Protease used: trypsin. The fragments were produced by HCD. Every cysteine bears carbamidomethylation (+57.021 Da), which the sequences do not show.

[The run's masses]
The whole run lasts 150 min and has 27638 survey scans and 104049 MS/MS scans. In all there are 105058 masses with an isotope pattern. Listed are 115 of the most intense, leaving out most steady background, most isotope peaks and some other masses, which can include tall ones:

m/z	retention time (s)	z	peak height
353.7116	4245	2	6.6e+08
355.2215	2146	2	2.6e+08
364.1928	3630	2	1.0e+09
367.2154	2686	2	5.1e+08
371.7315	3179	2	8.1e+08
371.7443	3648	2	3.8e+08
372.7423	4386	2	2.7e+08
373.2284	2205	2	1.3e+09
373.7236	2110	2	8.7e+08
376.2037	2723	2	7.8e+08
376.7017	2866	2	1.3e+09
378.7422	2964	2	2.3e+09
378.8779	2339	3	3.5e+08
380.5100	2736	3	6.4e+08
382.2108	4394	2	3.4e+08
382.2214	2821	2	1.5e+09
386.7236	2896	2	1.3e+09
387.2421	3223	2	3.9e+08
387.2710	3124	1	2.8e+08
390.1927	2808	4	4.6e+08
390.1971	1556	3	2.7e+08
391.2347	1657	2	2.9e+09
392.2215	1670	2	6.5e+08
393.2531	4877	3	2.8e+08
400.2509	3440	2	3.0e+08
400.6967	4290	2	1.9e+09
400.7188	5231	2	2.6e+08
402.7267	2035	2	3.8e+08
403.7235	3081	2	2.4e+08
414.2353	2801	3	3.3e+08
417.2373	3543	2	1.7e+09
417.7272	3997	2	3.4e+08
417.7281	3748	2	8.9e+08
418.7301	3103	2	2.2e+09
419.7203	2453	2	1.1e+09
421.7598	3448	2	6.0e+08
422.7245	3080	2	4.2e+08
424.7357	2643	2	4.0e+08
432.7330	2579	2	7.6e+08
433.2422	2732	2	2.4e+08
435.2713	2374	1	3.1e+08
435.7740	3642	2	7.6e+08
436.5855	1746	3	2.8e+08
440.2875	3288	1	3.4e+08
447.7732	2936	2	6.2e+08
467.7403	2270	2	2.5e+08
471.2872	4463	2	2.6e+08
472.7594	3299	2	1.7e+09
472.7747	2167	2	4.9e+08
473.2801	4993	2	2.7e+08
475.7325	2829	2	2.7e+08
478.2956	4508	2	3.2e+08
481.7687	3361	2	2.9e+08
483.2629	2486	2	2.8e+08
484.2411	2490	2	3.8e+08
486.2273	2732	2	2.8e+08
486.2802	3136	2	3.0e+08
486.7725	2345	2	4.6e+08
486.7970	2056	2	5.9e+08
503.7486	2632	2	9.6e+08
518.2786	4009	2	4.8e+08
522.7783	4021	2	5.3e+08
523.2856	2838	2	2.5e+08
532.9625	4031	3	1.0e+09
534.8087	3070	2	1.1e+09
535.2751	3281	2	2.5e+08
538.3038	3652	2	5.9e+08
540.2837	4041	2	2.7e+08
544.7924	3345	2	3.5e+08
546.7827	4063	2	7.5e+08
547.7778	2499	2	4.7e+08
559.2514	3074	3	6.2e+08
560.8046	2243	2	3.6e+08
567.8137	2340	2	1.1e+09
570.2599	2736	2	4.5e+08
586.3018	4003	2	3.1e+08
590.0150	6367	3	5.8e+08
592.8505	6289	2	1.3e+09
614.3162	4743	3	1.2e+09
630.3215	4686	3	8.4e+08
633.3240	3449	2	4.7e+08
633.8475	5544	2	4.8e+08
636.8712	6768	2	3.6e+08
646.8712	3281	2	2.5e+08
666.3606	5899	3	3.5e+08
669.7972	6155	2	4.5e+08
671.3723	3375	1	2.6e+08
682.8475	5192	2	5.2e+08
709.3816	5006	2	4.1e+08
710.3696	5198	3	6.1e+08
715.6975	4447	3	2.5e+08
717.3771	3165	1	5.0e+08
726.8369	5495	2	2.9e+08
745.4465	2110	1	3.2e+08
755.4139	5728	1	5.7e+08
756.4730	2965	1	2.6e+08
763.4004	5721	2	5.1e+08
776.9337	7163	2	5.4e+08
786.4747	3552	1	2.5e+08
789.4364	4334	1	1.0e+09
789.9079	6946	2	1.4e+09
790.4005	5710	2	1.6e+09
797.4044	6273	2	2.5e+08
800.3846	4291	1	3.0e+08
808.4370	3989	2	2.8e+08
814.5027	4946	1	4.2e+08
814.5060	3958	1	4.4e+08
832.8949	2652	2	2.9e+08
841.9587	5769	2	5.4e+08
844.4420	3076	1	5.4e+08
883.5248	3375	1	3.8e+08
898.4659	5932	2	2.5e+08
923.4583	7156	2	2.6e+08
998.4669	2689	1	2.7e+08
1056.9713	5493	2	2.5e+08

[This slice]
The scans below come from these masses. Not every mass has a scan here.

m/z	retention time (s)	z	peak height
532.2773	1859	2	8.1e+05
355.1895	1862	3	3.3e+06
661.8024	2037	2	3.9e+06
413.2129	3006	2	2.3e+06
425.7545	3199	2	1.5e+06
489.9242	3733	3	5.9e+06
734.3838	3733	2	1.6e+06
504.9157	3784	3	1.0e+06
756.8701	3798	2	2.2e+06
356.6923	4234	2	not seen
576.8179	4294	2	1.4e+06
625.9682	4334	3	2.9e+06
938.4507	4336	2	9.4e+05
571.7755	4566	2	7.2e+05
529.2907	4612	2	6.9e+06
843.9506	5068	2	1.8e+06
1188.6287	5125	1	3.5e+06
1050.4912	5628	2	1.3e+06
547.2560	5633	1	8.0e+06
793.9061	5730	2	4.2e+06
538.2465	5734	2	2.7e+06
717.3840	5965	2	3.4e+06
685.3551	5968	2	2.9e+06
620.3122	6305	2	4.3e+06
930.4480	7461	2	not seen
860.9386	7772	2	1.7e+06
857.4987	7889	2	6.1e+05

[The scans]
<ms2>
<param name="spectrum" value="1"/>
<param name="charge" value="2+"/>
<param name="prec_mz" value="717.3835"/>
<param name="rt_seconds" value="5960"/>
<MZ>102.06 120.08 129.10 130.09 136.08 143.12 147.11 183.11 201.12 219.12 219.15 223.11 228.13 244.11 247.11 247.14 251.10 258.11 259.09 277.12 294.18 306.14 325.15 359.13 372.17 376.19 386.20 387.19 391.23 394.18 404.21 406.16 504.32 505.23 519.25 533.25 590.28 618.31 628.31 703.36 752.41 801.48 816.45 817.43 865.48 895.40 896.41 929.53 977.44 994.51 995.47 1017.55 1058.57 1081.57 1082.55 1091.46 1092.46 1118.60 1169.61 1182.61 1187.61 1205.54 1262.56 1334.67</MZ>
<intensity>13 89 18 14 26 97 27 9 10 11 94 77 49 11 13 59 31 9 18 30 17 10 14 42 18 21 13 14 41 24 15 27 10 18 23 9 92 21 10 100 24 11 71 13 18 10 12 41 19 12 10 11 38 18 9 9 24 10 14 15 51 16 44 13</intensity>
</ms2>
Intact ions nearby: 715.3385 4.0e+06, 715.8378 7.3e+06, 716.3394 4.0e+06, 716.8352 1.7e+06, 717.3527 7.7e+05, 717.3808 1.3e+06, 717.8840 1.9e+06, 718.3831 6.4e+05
Assignment: VFEELILGEQEK
How sure: 0.99
Peak assignments: 102.06 [immonium E], 120.08 [immonium F], 129.10 [y1-H2O], 130.09 [y1-NH3], 147.11 [y1], 219.15 [a2], 247.14 [b2], 258.11 [internal-EQ], 259.09 [internal-EE], 277.12 [internal-FE], 372.17 [internal-EEL], 376.19 [b3], 386.20 [y3-H2O], 387.19 [y3-NH3], 404.21 [y3], 406.16 [internal-FEE], 505.23 [b4], 519.25 [internal-FEEL], 533.25 [y4], 590.28 [y5], 618.31 [b5], 703.36 [y6], 816.45 [y7], 929.53 [y8], 1058.57 [y9], 1169.61 [y10-H2O], 1187.61 [y10], 1334.67 [y11]

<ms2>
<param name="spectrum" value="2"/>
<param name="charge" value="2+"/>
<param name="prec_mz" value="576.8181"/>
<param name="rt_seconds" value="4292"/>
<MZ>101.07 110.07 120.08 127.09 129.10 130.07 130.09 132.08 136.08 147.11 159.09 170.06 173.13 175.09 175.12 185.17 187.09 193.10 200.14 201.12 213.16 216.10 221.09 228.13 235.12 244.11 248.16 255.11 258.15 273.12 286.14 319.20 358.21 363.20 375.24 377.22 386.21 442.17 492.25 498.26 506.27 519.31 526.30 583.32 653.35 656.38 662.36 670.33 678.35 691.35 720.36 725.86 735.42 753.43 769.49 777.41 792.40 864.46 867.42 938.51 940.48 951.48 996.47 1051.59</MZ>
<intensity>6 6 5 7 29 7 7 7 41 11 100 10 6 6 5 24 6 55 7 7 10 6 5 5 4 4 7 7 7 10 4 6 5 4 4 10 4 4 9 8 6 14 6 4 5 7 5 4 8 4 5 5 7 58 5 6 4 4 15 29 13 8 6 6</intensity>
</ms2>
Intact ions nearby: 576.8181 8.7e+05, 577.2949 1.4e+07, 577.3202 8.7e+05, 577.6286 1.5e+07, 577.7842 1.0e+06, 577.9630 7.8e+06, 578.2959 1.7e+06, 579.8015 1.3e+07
Assignment: VLYVSESLSR
How sure: 0.99
Peak assignments: 136.08 [immonium Y], 175.12 [y1], 185.17 [a2], 213.16 [b2], 358.21 [b3-H2O], 375.24 [y3], 678.35 [y6], 777.41 [y7], 940.48 [y8]

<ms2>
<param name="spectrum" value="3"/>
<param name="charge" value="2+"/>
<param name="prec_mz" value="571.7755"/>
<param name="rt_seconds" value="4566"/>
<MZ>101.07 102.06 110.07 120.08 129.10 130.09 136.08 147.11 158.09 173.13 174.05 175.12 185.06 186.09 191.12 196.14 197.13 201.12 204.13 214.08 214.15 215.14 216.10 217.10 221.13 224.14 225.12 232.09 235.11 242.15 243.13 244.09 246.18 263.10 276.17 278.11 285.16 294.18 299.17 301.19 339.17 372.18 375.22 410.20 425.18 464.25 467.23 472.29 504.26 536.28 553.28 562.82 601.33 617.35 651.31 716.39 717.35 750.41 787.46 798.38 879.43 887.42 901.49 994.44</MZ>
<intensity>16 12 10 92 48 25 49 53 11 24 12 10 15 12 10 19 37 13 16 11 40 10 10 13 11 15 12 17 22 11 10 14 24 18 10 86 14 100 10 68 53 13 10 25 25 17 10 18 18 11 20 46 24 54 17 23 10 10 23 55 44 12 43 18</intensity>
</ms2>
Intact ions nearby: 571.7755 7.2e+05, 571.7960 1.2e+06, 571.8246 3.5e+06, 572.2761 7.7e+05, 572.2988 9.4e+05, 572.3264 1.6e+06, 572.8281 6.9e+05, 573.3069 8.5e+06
Assignment: SGSIFDQNFK
How sure: 0.99
Peak assignments: 101.07 [immonium Q], 120.08 [immonium F], 129.10 [y1-H2O], 130.09 [y1-NH3], 147.11 [y1], 214.08 [b3-H2O], 232.09 [b3], 276.17 [y2-H2O], 294.18 [y2], 536.28 [y4], 651.31 [y5], 798.38 [y6]

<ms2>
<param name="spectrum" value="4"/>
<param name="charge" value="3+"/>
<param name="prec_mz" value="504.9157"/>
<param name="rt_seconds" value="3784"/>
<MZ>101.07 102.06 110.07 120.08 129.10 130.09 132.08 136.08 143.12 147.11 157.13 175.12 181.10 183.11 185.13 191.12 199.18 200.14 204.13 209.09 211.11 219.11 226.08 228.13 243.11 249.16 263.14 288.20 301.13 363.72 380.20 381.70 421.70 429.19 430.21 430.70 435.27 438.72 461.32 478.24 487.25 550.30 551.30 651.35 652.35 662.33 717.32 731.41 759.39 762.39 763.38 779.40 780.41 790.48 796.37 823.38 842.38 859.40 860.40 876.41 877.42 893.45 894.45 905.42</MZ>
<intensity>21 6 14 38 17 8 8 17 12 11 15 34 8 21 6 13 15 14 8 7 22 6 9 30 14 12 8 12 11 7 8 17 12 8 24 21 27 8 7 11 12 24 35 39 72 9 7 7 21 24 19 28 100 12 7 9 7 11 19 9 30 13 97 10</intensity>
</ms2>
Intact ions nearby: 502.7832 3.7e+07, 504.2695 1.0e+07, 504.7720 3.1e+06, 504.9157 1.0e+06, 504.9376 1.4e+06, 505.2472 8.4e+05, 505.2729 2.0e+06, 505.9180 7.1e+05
Assignment: EPLGNTALHLCCK
How sure: 0.60
Peak assignments: 102.06 [a1], 110.07 [immonium H], 129.10 [y1-H2O], 130.09 [y1-NH3], 147.11 [y1], 209.09 [b2-H2O], 717.32 [y5], 779.40 [b8-NH3]

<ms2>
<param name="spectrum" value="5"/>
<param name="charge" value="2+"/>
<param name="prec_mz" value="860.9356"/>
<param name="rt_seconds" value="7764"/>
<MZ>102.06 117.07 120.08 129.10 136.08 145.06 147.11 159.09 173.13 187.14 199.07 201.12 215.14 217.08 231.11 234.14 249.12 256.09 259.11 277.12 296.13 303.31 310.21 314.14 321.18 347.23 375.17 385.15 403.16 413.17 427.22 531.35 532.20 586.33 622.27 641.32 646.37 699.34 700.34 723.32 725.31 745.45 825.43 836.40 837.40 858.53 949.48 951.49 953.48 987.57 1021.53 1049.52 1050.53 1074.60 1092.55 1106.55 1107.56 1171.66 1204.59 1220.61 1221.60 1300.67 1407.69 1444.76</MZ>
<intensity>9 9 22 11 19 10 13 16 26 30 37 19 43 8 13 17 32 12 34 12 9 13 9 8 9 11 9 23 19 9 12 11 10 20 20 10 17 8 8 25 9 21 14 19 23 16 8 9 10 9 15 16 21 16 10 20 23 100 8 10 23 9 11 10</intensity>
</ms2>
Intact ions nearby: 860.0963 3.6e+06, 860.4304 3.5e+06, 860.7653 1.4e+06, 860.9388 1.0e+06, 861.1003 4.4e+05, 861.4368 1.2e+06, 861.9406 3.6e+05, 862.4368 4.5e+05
Assignment: EFGSEPSEIVDALLSK
How sure: 0.99
Peak assignments: 102.06 [a1], 120.08 [immonium F], 129.10 [y1-H2O], 147.11 [y1], 234.14 [y2], 249.12 [a2], 259.11 [b2-H2O], 277.12 [b2], 296.13 [internal-SEP-H2O], 314.14 [internal-SEP], 347.23 [y3], 403.16 [b4-H2O], 427.22 [internal-PSEI], 531.35 [y5], 532.20 [b5-H2O], 586.33 [y11(2+)], 641.32 [internal-PSEIVD], 646.37 [y6], 745.45 [y7], 858.53 [y8], 987.57 [y9], 1074.60 [y10], 1171.66 [y11], 1444.76 [y14]

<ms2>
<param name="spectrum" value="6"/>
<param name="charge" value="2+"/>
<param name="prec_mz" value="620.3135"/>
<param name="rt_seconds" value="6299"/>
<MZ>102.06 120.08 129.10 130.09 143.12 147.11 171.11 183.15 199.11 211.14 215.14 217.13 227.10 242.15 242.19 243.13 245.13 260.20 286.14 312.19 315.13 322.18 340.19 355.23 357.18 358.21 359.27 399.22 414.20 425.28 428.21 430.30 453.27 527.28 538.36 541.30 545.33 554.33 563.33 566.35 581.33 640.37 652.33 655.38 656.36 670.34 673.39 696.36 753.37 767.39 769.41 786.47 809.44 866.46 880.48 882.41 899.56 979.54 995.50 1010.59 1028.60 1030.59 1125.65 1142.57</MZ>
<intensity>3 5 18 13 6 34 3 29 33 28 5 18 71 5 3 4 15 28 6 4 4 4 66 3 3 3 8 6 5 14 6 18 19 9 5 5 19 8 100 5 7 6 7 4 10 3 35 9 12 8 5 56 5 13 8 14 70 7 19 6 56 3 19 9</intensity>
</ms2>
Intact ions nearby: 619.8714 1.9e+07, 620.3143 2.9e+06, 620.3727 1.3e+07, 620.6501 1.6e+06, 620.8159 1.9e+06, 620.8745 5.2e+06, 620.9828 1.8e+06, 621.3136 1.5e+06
Assignment: PFLETFICGR
How sure: 0.75
Peak assignments: 102.06 [immonium E], 120.08 [immonium F], 217.13 [a2], 245.13 [b2], 358.21 [b3], 652.33 [y5], 753.37 [y6], 882.41 [y7], 995.50 [y8], 1142.57 [y9]

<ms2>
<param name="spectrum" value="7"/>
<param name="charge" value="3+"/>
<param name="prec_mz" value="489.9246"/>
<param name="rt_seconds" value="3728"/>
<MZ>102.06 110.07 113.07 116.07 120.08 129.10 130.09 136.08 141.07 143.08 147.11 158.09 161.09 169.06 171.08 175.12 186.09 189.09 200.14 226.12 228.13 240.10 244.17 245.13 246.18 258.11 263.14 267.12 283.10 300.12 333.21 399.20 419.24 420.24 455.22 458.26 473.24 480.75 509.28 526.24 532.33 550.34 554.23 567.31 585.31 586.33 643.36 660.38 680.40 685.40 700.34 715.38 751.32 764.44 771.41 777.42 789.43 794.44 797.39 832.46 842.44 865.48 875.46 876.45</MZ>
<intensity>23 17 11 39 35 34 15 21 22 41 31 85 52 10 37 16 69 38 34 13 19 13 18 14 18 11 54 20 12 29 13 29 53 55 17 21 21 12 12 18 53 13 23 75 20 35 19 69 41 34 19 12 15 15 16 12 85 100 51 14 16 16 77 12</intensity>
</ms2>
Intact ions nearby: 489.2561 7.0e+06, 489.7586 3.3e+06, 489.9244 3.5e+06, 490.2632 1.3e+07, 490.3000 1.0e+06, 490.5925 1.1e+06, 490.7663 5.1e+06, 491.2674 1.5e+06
Assignment: TQGSVVVPDGFHPK
How sure: 0.90
Peak assignments: 110.07 [immonium H], 120.08 [immonium F], 129.10 [y1-H2O], 130.09 [y1-NH3], 147.11 [y1], 244.17 [y2], 399.20 [y7(2+)], 455.22 [b5-H2O], 473.24 [b5], 585.31 [y5], 700.34 [y6], 797.39 [y7]

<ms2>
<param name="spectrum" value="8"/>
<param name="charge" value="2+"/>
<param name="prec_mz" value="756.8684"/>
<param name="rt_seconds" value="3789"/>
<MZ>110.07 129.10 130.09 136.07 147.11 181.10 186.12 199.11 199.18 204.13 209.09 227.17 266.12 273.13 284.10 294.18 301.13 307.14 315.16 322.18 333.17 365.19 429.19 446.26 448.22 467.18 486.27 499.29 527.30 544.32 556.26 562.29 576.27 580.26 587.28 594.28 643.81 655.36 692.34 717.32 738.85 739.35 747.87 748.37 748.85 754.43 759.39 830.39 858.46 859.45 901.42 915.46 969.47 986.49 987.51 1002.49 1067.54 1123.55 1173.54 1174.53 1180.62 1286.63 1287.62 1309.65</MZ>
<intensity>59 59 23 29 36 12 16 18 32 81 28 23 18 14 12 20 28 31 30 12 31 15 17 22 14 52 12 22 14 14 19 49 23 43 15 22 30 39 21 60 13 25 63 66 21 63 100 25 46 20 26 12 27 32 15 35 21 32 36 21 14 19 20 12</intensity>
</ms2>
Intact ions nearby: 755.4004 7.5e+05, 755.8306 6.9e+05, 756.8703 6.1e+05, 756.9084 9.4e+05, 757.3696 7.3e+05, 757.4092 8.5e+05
Assignment: EPLGNTALHLCCK
How sure: 0.99
Peak assignments: 110.07 [immonium H], 129.10 [y1-H2O], 130.09 [y1-NH3], 147.11 [y1], 199.11 [a2], 209.09 [b2-H2O], 307.14 [y2], 322.18 [b3-H2O], 467.18 [y3], 580.26 [y4], 587.28 [y10(2+)], 594.28 [b6-H2O], 643.81 [y11(2+)], 692.34 [y12(2+)], 717.32 [y5], 747.87 [precursor-H2O(2+)], 748.37 [precursor-H2O(2+) isotope], 830.39 [y6], 901.42 [y7], 915.46 [b9-H2O], 1002.49 [y8], 1173.54 [y10], 1286.63 [y11], 1287.62 [y11 isotope]

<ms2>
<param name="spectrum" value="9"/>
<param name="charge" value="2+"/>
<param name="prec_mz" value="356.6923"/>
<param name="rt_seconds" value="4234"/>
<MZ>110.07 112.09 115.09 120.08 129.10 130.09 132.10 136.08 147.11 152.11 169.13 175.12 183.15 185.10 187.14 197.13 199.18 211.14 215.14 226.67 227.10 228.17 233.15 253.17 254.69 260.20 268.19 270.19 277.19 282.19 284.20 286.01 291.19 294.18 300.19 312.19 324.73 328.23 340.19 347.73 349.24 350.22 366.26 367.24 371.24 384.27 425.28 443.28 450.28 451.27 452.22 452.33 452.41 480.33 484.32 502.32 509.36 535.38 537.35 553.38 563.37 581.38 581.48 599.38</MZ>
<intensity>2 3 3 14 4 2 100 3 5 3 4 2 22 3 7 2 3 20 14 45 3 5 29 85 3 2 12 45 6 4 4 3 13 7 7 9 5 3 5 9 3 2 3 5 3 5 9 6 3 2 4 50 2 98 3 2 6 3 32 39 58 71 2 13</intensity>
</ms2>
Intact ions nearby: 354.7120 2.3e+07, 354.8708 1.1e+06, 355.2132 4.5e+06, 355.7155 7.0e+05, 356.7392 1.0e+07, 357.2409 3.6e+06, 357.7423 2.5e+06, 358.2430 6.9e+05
Assignment: none found

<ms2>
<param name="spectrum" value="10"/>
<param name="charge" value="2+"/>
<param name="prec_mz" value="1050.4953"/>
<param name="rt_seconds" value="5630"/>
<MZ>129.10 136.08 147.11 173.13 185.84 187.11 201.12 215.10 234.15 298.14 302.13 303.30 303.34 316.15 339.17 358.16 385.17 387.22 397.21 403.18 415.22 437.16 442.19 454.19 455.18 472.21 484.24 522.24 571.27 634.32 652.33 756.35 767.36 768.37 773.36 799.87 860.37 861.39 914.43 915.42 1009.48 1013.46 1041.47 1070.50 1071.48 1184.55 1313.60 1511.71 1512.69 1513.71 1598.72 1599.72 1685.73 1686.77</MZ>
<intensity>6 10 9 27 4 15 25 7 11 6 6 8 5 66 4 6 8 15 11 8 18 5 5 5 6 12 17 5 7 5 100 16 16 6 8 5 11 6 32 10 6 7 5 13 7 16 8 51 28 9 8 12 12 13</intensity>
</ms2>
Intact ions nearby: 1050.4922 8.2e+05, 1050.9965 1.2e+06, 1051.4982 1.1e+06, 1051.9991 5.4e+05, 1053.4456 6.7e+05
Assignment: TVDVSSPTENGVFDPASYSK
How sure: 0.99
Peak assignments: 129.10 [y1-H2O], 136.08 [immonium Y], 147.11 [y1], 173.13 [a2], 187.11 [internal-VS], 201.12 [b2], 215.10 [internal-VD], 234.15 [y2], 298.14 [b3-H2O], 302.13 [internal-DVS], 316.15 [b3], 387.22 [a4], 397.21 [y3], 415.22 [b4], 442.19 [internal-PTEN], 484.24 [y4], 571.27 [b6-H2O], 634.32 [y6-H2O], 652.33 [y6], 756.35 [y14(2+)], 767.36 [y7], 799.87 [y15(2+)], 914.43 [y8], 1041.47 [precursor-H2O(2+)], 1070.50 [y10], 1184.55 [y11], 1313.60 [y12], 1511.71 [y14], 1598.72 [y15], 1599.72 [b16-NH3], 1686.77 [b17-NH3]

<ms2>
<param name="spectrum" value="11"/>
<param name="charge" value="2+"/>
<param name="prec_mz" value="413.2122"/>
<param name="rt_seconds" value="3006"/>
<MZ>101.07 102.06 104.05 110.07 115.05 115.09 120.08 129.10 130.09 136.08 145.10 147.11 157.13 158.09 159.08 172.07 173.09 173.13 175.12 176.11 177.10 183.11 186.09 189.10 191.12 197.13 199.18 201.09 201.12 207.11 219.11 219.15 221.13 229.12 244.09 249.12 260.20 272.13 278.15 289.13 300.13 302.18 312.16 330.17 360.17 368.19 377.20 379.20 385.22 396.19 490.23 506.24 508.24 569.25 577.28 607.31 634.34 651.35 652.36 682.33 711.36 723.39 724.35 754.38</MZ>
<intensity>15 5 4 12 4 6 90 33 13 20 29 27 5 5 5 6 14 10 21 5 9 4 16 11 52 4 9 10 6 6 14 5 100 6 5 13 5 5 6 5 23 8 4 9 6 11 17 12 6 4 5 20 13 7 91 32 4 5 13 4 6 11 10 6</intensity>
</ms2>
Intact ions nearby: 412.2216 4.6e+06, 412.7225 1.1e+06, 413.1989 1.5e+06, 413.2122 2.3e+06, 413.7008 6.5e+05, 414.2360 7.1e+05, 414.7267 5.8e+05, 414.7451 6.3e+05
Assignment: AFVETMK
How sure: 0.99
Peak assignments: 102.06 [immonium E], 104.05 [immonium M], 120.08 [immonium F], 129.10 [y1-H2O], 130.09 [y1-NH3], 147.11 [y1], 191.12 [a2], 219.11 [b2], 278.15 [y2], 312.16 [internal-VET-H2O], 330.17 [internal-VET], 379.20 [y3], 490.23 [y4-H2O], 508.24 [y4], 607.31 [y5], 754.38 [y6]

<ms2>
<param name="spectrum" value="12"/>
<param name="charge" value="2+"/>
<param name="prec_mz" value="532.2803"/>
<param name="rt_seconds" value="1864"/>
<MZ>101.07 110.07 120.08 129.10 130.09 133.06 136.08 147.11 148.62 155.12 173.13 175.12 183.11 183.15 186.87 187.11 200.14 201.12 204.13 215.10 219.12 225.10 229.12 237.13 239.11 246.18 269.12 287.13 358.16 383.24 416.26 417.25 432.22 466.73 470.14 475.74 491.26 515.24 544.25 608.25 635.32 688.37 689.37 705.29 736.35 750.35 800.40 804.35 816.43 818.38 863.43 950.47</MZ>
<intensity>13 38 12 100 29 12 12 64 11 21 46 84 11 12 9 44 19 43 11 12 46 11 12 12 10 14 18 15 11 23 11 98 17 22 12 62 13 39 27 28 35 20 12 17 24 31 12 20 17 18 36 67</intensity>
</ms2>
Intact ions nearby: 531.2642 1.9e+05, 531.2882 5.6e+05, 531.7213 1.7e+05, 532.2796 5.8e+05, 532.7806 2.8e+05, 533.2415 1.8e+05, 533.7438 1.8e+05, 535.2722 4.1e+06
Assignment: ISLDHDHVK
How sure: 0.99
Peak assignments: 110.07 [immonium H], 129.10 [y1-H2O], 130.09 [y1-NH3], 147.11 [y1], 173.13 [a2], 183.11 [b2-H2O], 201.12 [b2], 246.18 [y2], 383.24 [y3], 432.22 [y7(2+)], 466.73 [y8-H2O(2+)], 475.74 [y8(2+)], 635.32 [y5], 750.35 [y6], 818.38 [b7], 863.43 [y7], 950.47 [y8]

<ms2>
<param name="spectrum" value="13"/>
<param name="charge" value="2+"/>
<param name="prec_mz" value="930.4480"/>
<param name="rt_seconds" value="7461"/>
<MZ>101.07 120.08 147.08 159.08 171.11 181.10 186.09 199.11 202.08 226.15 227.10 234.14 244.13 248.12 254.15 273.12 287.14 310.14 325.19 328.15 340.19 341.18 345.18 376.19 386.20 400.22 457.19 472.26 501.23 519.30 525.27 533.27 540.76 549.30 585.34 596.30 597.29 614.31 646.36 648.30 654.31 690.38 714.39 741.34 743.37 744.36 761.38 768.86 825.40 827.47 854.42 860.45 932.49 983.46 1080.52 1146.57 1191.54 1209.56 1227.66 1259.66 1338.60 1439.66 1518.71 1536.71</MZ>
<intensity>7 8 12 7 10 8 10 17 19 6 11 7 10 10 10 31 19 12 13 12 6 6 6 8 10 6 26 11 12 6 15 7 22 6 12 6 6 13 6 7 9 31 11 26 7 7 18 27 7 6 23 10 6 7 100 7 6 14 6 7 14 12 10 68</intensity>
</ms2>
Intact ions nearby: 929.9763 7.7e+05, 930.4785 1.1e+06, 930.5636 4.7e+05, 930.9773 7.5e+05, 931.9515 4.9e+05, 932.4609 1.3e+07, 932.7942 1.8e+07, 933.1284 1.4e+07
Assignment: not identified

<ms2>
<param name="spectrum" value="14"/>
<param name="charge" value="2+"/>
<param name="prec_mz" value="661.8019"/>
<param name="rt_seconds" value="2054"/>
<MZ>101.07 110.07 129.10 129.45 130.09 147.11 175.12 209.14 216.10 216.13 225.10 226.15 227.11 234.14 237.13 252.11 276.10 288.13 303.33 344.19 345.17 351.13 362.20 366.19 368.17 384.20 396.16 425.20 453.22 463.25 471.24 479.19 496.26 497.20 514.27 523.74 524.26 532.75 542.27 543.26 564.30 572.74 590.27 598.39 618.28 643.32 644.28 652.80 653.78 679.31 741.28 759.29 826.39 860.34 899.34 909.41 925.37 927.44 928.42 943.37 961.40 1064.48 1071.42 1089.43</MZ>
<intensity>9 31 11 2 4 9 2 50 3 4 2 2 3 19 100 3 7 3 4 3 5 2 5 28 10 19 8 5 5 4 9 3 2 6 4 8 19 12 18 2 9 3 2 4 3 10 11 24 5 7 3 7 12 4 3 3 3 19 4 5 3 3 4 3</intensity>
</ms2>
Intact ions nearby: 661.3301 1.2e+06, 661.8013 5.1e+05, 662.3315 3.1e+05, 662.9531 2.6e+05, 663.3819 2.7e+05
Assignment: SGNHTFDTTQSK
How sure: 0.99
Peak assignments: 101.07 [immonium Q], 110.07 [immonium H], 129.10 [y1-H2O], 130.09 [y1-NH3], 147.11 [y1], 216.13 [y2-H2O], 234.14 [y2], 344.19 [y3-H2O], 345.17 [y3-NH3], 362.20 [y3], 368.17 [a4], 396.16 [b4], 463.25 [y4], 479.19 [b5-H2O], 497.20 [b5], 523.74 [y9-H2O(2+)], 532.75 [y9(2+)], 564.30 [y5], 618.28 [y11(2+)], 644.28 [b6], 652.80 [precursor-H2O(2+)], 679.31 [y6], 741.28 [b7-H2O], 759.29 [b7], 826.39 [y7], 860.34 [b8], 909.41 [y8-H2O], 927.44 [y8], 961.40 [b9], 1064.48 [y9]

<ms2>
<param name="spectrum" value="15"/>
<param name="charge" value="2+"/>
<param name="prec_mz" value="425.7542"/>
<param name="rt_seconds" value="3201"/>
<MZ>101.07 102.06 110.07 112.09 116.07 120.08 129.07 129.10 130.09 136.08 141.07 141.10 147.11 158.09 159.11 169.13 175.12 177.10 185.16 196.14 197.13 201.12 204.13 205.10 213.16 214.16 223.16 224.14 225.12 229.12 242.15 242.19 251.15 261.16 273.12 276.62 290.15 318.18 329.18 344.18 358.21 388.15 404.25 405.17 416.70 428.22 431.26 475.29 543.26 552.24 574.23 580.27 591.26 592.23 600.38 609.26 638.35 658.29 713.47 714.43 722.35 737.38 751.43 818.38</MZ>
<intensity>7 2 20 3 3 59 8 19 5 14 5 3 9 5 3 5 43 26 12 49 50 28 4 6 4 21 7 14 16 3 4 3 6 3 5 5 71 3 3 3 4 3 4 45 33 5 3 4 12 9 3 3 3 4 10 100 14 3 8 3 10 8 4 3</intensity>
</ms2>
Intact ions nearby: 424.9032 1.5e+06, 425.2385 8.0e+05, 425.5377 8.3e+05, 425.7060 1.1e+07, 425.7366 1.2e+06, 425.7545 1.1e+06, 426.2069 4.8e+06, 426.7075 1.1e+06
Assignment: VLYASGIK
How sure: 0.90
Peak assignments: 129.10 [y1-H2O], 130.09 [y1-NH3], 136.08 [immonium Y], 147.11 [y1], 185.16 [a2], 213.16 [b2], 242.19 [y2-H2O], 358.21 [b3-H2O], 404.25 [y4], 475.29 [y5], 638.35 [y6], 751.43 [y7]
Probable co-eluting peptide: QLGFDDR (2+, m/z 425.71): 175.12 [y1], 242.15 [b2], 290.15 [y2], 405.17 [y3], 552.24 [y4], 609.26 [y5], 722.35 [y6]

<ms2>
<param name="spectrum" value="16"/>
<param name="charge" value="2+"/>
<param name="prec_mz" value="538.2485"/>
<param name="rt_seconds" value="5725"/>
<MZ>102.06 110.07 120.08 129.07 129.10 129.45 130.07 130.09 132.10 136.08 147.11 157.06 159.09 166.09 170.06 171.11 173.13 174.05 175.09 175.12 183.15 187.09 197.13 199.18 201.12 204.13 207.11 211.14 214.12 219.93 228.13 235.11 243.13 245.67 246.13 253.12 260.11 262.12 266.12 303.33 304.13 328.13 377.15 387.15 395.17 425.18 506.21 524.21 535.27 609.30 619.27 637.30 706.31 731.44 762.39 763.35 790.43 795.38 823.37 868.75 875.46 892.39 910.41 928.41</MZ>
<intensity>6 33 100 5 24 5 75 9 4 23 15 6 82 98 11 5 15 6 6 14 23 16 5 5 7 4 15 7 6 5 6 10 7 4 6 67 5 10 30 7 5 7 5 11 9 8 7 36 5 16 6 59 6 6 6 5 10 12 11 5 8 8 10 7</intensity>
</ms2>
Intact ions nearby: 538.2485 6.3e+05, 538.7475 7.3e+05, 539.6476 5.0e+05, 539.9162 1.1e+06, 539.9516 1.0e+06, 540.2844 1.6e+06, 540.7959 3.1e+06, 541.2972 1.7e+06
Assignment: HQEELWSF
How sure: 0.99
Peak assignments: 102.06 [immonium E], 110.07 [immonium H], 120.08 [immonium F], 159.09 [immonium W], 166.09 [y1], 235.11 [y2-H2O], 243.13 [internal-EL], 253.12 [y2], 266.12 [b2], 377.15 [b3-H2O], 387.15 [internal-QEE], 395.17 [b3], 506.21 [b4-H2O], 524.21 [b4], 609.30 [a5], 637.30 [b5], 795.38 [a6], 823.37 [b6], 892.39 [b7-H2O], 910.41 [b7]

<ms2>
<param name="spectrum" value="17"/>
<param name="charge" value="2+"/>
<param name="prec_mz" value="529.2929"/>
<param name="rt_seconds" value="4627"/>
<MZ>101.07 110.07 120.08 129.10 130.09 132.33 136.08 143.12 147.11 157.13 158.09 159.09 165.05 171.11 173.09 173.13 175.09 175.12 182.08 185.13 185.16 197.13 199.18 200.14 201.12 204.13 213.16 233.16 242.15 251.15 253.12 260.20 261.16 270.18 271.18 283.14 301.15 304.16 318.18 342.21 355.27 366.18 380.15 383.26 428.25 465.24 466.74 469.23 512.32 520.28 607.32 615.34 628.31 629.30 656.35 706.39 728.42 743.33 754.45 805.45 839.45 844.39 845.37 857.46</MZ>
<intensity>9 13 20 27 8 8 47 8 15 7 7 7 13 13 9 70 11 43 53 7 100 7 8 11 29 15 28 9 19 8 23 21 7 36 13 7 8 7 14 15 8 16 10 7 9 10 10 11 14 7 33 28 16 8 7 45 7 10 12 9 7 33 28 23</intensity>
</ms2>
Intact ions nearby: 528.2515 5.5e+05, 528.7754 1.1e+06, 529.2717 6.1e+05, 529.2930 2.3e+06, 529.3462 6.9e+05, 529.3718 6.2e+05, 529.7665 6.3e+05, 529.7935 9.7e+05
Assignment: TVELPELEK
How sure: 0.95
Peak assignments: 129.10 [y1-H2O], 130.09 [y1-NH3], 147.11 [y1], 173.13 [a2], 201.12 [b2], 520.28 [precursor-H2O(2+)], 615.34 [y5], 728.42 [y6], 839.45 [y7-H2O], 857.46 [y7]

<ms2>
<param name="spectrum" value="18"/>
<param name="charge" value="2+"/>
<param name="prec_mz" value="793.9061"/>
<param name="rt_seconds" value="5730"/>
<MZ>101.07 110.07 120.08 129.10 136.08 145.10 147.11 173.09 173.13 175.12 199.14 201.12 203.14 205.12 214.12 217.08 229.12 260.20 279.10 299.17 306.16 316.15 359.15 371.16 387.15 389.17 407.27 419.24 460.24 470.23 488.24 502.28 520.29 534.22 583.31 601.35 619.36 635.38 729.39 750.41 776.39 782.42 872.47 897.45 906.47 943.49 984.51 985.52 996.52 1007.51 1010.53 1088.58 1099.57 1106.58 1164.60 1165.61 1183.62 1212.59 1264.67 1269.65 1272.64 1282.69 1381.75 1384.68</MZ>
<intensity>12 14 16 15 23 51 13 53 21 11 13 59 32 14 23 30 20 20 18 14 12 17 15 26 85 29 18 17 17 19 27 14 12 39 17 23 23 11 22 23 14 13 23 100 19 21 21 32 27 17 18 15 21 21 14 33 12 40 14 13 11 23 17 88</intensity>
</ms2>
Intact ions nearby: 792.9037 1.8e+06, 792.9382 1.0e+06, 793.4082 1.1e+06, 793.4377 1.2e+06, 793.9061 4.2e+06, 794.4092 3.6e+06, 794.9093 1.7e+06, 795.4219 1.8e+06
Assignment: TASEVPAHLTVYDIA
How sure: 0.99
Peak assignments: 110.07 [immonium H], 136.08 [immonium Y], 145.10 [a2], 173.09 [b2], 203.14 [y2], 306.16 [internal-PAH], 316.15 [internal-SEV], 371.16 [b4-H2O], 389.17 [b4], 419.24 [internal-PAHL], 470.23 [b5-H2O], 520.29 [internal-PAHLT], 619.36 [internal-PAHLTV], 906.47 [b9], 984.51 [y9-H2O], 1007.51 [b10], 1088.58 [b11-H2O], 1106.58 [b11], 1269.65 [b12], 1384.68 [b13]

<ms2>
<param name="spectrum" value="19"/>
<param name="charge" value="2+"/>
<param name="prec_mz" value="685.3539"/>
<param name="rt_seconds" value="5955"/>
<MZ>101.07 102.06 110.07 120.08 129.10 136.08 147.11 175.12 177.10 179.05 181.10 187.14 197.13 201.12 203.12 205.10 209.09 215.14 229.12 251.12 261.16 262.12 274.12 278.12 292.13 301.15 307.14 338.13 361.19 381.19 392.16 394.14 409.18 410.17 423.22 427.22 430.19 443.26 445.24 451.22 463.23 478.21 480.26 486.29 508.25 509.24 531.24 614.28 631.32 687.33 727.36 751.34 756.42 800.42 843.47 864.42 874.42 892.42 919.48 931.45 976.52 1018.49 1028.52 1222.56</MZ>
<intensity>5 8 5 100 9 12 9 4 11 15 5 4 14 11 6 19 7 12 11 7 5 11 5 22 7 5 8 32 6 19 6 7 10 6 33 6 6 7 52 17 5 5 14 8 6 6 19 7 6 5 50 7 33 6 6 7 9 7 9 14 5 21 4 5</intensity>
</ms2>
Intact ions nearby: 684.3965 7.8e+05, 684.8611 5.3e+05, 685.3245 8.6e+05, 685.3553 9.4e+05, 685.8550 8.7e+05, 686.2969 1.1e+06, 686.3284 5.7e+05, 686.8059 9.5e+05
Assignment: [-17.0265]-QPEIYPTIPSNK
How sure: 0.99
Peak assignments: 101.07 [immonium Q], 102.06 [immonium E], 129.10 [y1-H2O], 136.08 [immonium Y], 147.11 [y1], 181.10 [a2], 209.09 [b2], 261.16 [y2], 338.13 [b3], 423.22 [a4], 445.24 [y4], 451.22 [b4], 614.28 [b5], 756.42 [y7]

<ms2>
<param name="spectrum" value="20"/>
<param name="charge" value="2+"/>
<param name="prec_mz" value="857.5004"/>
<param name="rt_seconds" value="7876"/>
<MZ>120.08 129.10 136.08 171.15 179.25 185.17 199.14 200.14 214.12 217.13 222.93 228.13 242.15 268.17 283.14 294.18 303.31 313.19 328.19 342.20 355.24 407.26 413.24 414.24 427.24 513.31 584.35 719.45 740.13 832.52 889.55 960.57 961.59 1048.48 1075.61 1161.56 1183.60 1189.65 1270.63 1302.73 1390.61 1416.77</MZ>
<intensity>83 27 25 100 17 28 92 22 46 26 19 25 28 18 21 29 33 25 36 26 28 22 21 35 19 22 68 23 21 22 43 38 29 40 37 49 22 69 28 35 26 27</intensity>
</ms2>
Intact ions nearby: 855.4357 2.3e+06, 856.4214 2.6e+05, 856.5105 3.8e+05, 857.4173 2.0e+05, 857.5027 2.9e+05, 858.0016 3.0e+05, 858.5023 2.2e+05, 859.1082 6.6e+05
Assignment: VVVNLNDAGLALQLFK
How sure: 0.99
Peak assignments: 120.08 [immonium F], 129.10 [y1-H2O], 171.15 [a2], 199.14 [b2], 214.12 [internal-VN], 228.13 [internal-NL], 242.15 [internal-LQ], 294.18 [y2], 407.26 [y3], 719.45 [y6], 832.52 [y7], 889.55 [y8], 960.57 [y9], 1075.61 [y10], 1189.65 [y11], 1302.73 [y12], 1416.77 [y13]

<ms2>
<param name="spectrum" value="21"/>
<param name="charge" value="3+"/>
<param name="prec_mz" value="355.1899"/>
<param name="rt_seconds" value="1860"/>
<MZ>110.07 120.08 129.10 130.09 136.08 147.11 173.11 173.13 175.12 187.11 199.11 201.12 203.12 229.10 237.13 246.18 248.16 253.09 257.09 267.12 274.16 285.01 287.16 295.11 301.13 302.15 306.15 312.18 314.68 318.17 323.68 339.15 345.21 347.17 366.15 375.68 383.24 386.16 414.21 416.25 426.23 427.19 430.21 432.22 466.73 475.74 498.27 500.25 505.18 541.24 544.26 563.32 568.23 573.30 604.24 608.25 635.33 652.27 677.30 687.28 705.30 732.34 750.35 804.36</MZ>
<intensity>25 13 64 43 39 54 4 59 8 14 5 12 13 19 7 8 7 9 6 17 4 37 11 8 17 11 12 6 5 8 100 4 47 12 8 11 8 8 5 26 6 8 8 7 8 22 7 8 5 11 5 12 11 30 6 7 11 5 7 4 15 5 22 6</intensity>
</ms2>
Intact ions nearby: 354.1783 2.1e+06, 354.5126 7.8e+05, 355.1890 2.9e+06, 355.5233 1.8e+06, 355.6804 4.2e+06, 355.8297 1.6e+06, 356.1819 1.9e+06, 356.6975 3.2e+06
The same neutral mass as scan 12, in a different charge state and at about the same time. The peaks in common include scan 12's b2, y1, y2, y3, y5, y6, y7(2+) and y8(2+).
Assignment: ISLDHDHVK
How sure: 0.99
Peak assignments: 110.07 [immonium H], 129.10 [y1-H2O], 130.09 [y1-NH3], 147.11 [y1], 173.13 [a2], 201.12 [b2], 246.18 [y2], 318.17 [y5(2+)], 375.68 [y6(2+)], 383.24 [y3], 432.22 [y7(2+)], 466.73 [y8-H2O(2+)], 475.74 [y8(2+)], 498.27 [y4], 505.18 [internal-DHDH], 635.33 [y5], 732.34 [y6-H2O], 750.35 [y6]

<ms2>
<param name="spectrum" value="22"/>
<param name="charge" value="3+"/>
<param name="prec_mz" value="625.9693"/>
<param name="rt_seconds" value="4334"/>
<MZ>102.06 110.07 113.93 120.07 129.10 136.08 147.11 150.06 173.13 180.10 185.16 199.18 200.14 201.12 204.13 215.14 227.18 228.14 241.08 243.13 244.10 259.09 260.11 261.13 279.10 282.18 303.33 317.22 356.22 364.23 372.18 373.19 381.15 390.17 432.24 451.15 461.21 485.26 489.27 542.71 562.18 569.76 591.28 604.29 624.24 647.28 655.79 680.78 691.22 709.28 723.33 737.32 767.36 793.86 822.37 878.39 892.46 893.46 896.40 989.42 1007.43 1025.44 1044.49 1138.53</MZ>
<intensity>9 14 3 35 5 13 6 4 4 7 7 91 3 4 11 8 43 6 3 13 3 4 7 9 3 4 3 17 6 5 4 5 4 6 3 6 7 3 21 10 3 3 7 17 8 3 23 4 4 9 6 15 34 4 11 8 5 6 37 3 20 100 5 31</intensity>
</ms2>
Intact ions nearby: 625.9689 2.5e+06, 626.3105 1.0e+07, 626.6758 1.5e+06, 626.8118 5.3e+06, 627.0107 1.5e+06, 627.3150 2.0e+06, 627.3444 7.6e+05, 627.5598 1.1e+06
Assignment: LIHNDSSYNHEYLGIT
How sure: 0.99
Peak assignments: 102.06 [y1-H2O], 110.07 [immonium H], 120.07 [y1], 136.08 [immonium Y], 199.18 [a2], 215.14 [y2-H2O], 227.18 [b2], 364.23 [b3], 381.15 [internal-NHE], 591.28 [b10(2+)], 647.28 [b11-NH3(2+)], 655.79 [b11(2+)], 737.32 [b12(2+)], 767.36 [b7], 793.86 [b13(2+)], 822.37 [b14(2+)], 1044.49 [b9]

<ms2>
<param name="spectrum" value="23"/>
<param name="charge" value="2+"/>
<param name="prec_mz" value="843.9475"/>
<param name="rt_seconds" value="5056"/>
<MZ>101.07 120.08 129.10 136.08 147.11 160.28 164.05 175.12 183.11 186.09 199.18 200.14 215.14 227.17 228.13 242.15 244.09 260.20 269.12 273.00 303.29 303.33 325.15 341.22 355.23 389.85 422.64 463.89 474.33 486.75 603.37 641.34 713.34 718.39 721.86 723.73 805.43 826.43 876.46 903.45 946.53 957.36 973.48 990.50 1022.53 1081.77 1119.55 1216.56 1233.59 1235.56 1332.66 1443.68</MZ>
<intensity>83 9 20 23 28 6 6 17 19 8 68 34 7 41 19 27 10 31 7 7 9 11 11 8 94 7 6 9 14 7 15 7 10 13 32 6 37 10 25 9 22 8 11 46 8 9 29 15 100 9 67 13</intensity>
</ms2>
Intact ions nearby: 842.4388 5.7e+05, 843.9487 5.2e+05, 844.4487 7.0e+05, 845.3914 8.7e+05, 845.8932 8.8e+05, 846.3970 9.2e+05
Assignment: LLQVNENASDETILK
How sure: 0.99
Peak assignments: 101.07 [immonium Q], 129.10 [y1-H2O], 147.11 [y1], 186.09 [internal-NA], 199.18 [a2], 200.14 [internal-QV-CO], 215.14 [internal-TI], 227.17 [b2], 228.13 [internal-QV], 242.15 [internal-LQ], 244.09 [internal-NE], 260.20 [y2], 341.22 [internal-LQV], 355.23 [b3], 474.33 [y4], 486.75 [y9-H2O(2+)], 603.37 [y5], 718.39 [y6], 721.86 [y13-H2O(2+)], 805.43 [y7], 876.46 [y8], 973.48 [y9-NH3], 990.50 [y9], 1119.55 [y10], 1216.56 [y11-NH3], 1233.59 [y11], 1332.66 [y12], 1443.68 [y13-NH3]

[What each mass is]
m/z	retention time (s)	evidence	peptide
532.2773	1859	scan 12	ISLDHDHVK
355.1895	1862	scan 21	ISLDHDHVK
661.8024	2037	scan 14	SGNHTFDTTQSK
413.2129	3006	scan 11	AFVETMK
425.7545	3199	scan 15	VLYASGIK
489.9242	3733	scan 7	TQGSVVVPDGFHPK
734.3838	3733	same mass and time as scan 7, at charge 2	TQGSVVVPDGFHPK
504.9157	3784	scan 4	EPLGNTALHLCCK (uncertain)
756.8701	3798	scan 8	EPLGNTALHLCCK
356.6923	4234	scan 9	no label
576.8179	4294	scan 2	VLYVSESLSR
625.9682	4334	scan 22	LIHNDSSYNHEYLGIT
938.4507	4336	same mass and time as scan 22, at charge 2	LIHNDSSYNHEYLGIT
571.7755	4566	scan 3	SGSIFDQNFK
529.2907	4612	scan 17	TVELPELEK
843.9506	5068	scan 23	LLQVNENASDETILK
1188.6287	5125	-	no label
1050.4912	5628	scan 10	TVDVSSPTENGVFDPASYSK
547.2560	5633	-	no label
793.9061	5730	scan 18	TASEVPAHLTVYDIA
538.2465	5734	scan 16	HQEELWSF
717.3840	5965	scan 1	VFEELILGEQEK
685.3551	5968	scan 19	[-17.0265]-QPEIYPTIPSNK
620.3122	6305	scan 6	PFLETFICGR (uncertain)
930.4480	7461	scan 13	no label
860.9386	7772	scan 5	EFGSEPSEIVDALLSK
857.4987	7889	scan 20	VVVNLNDAGLALQLFK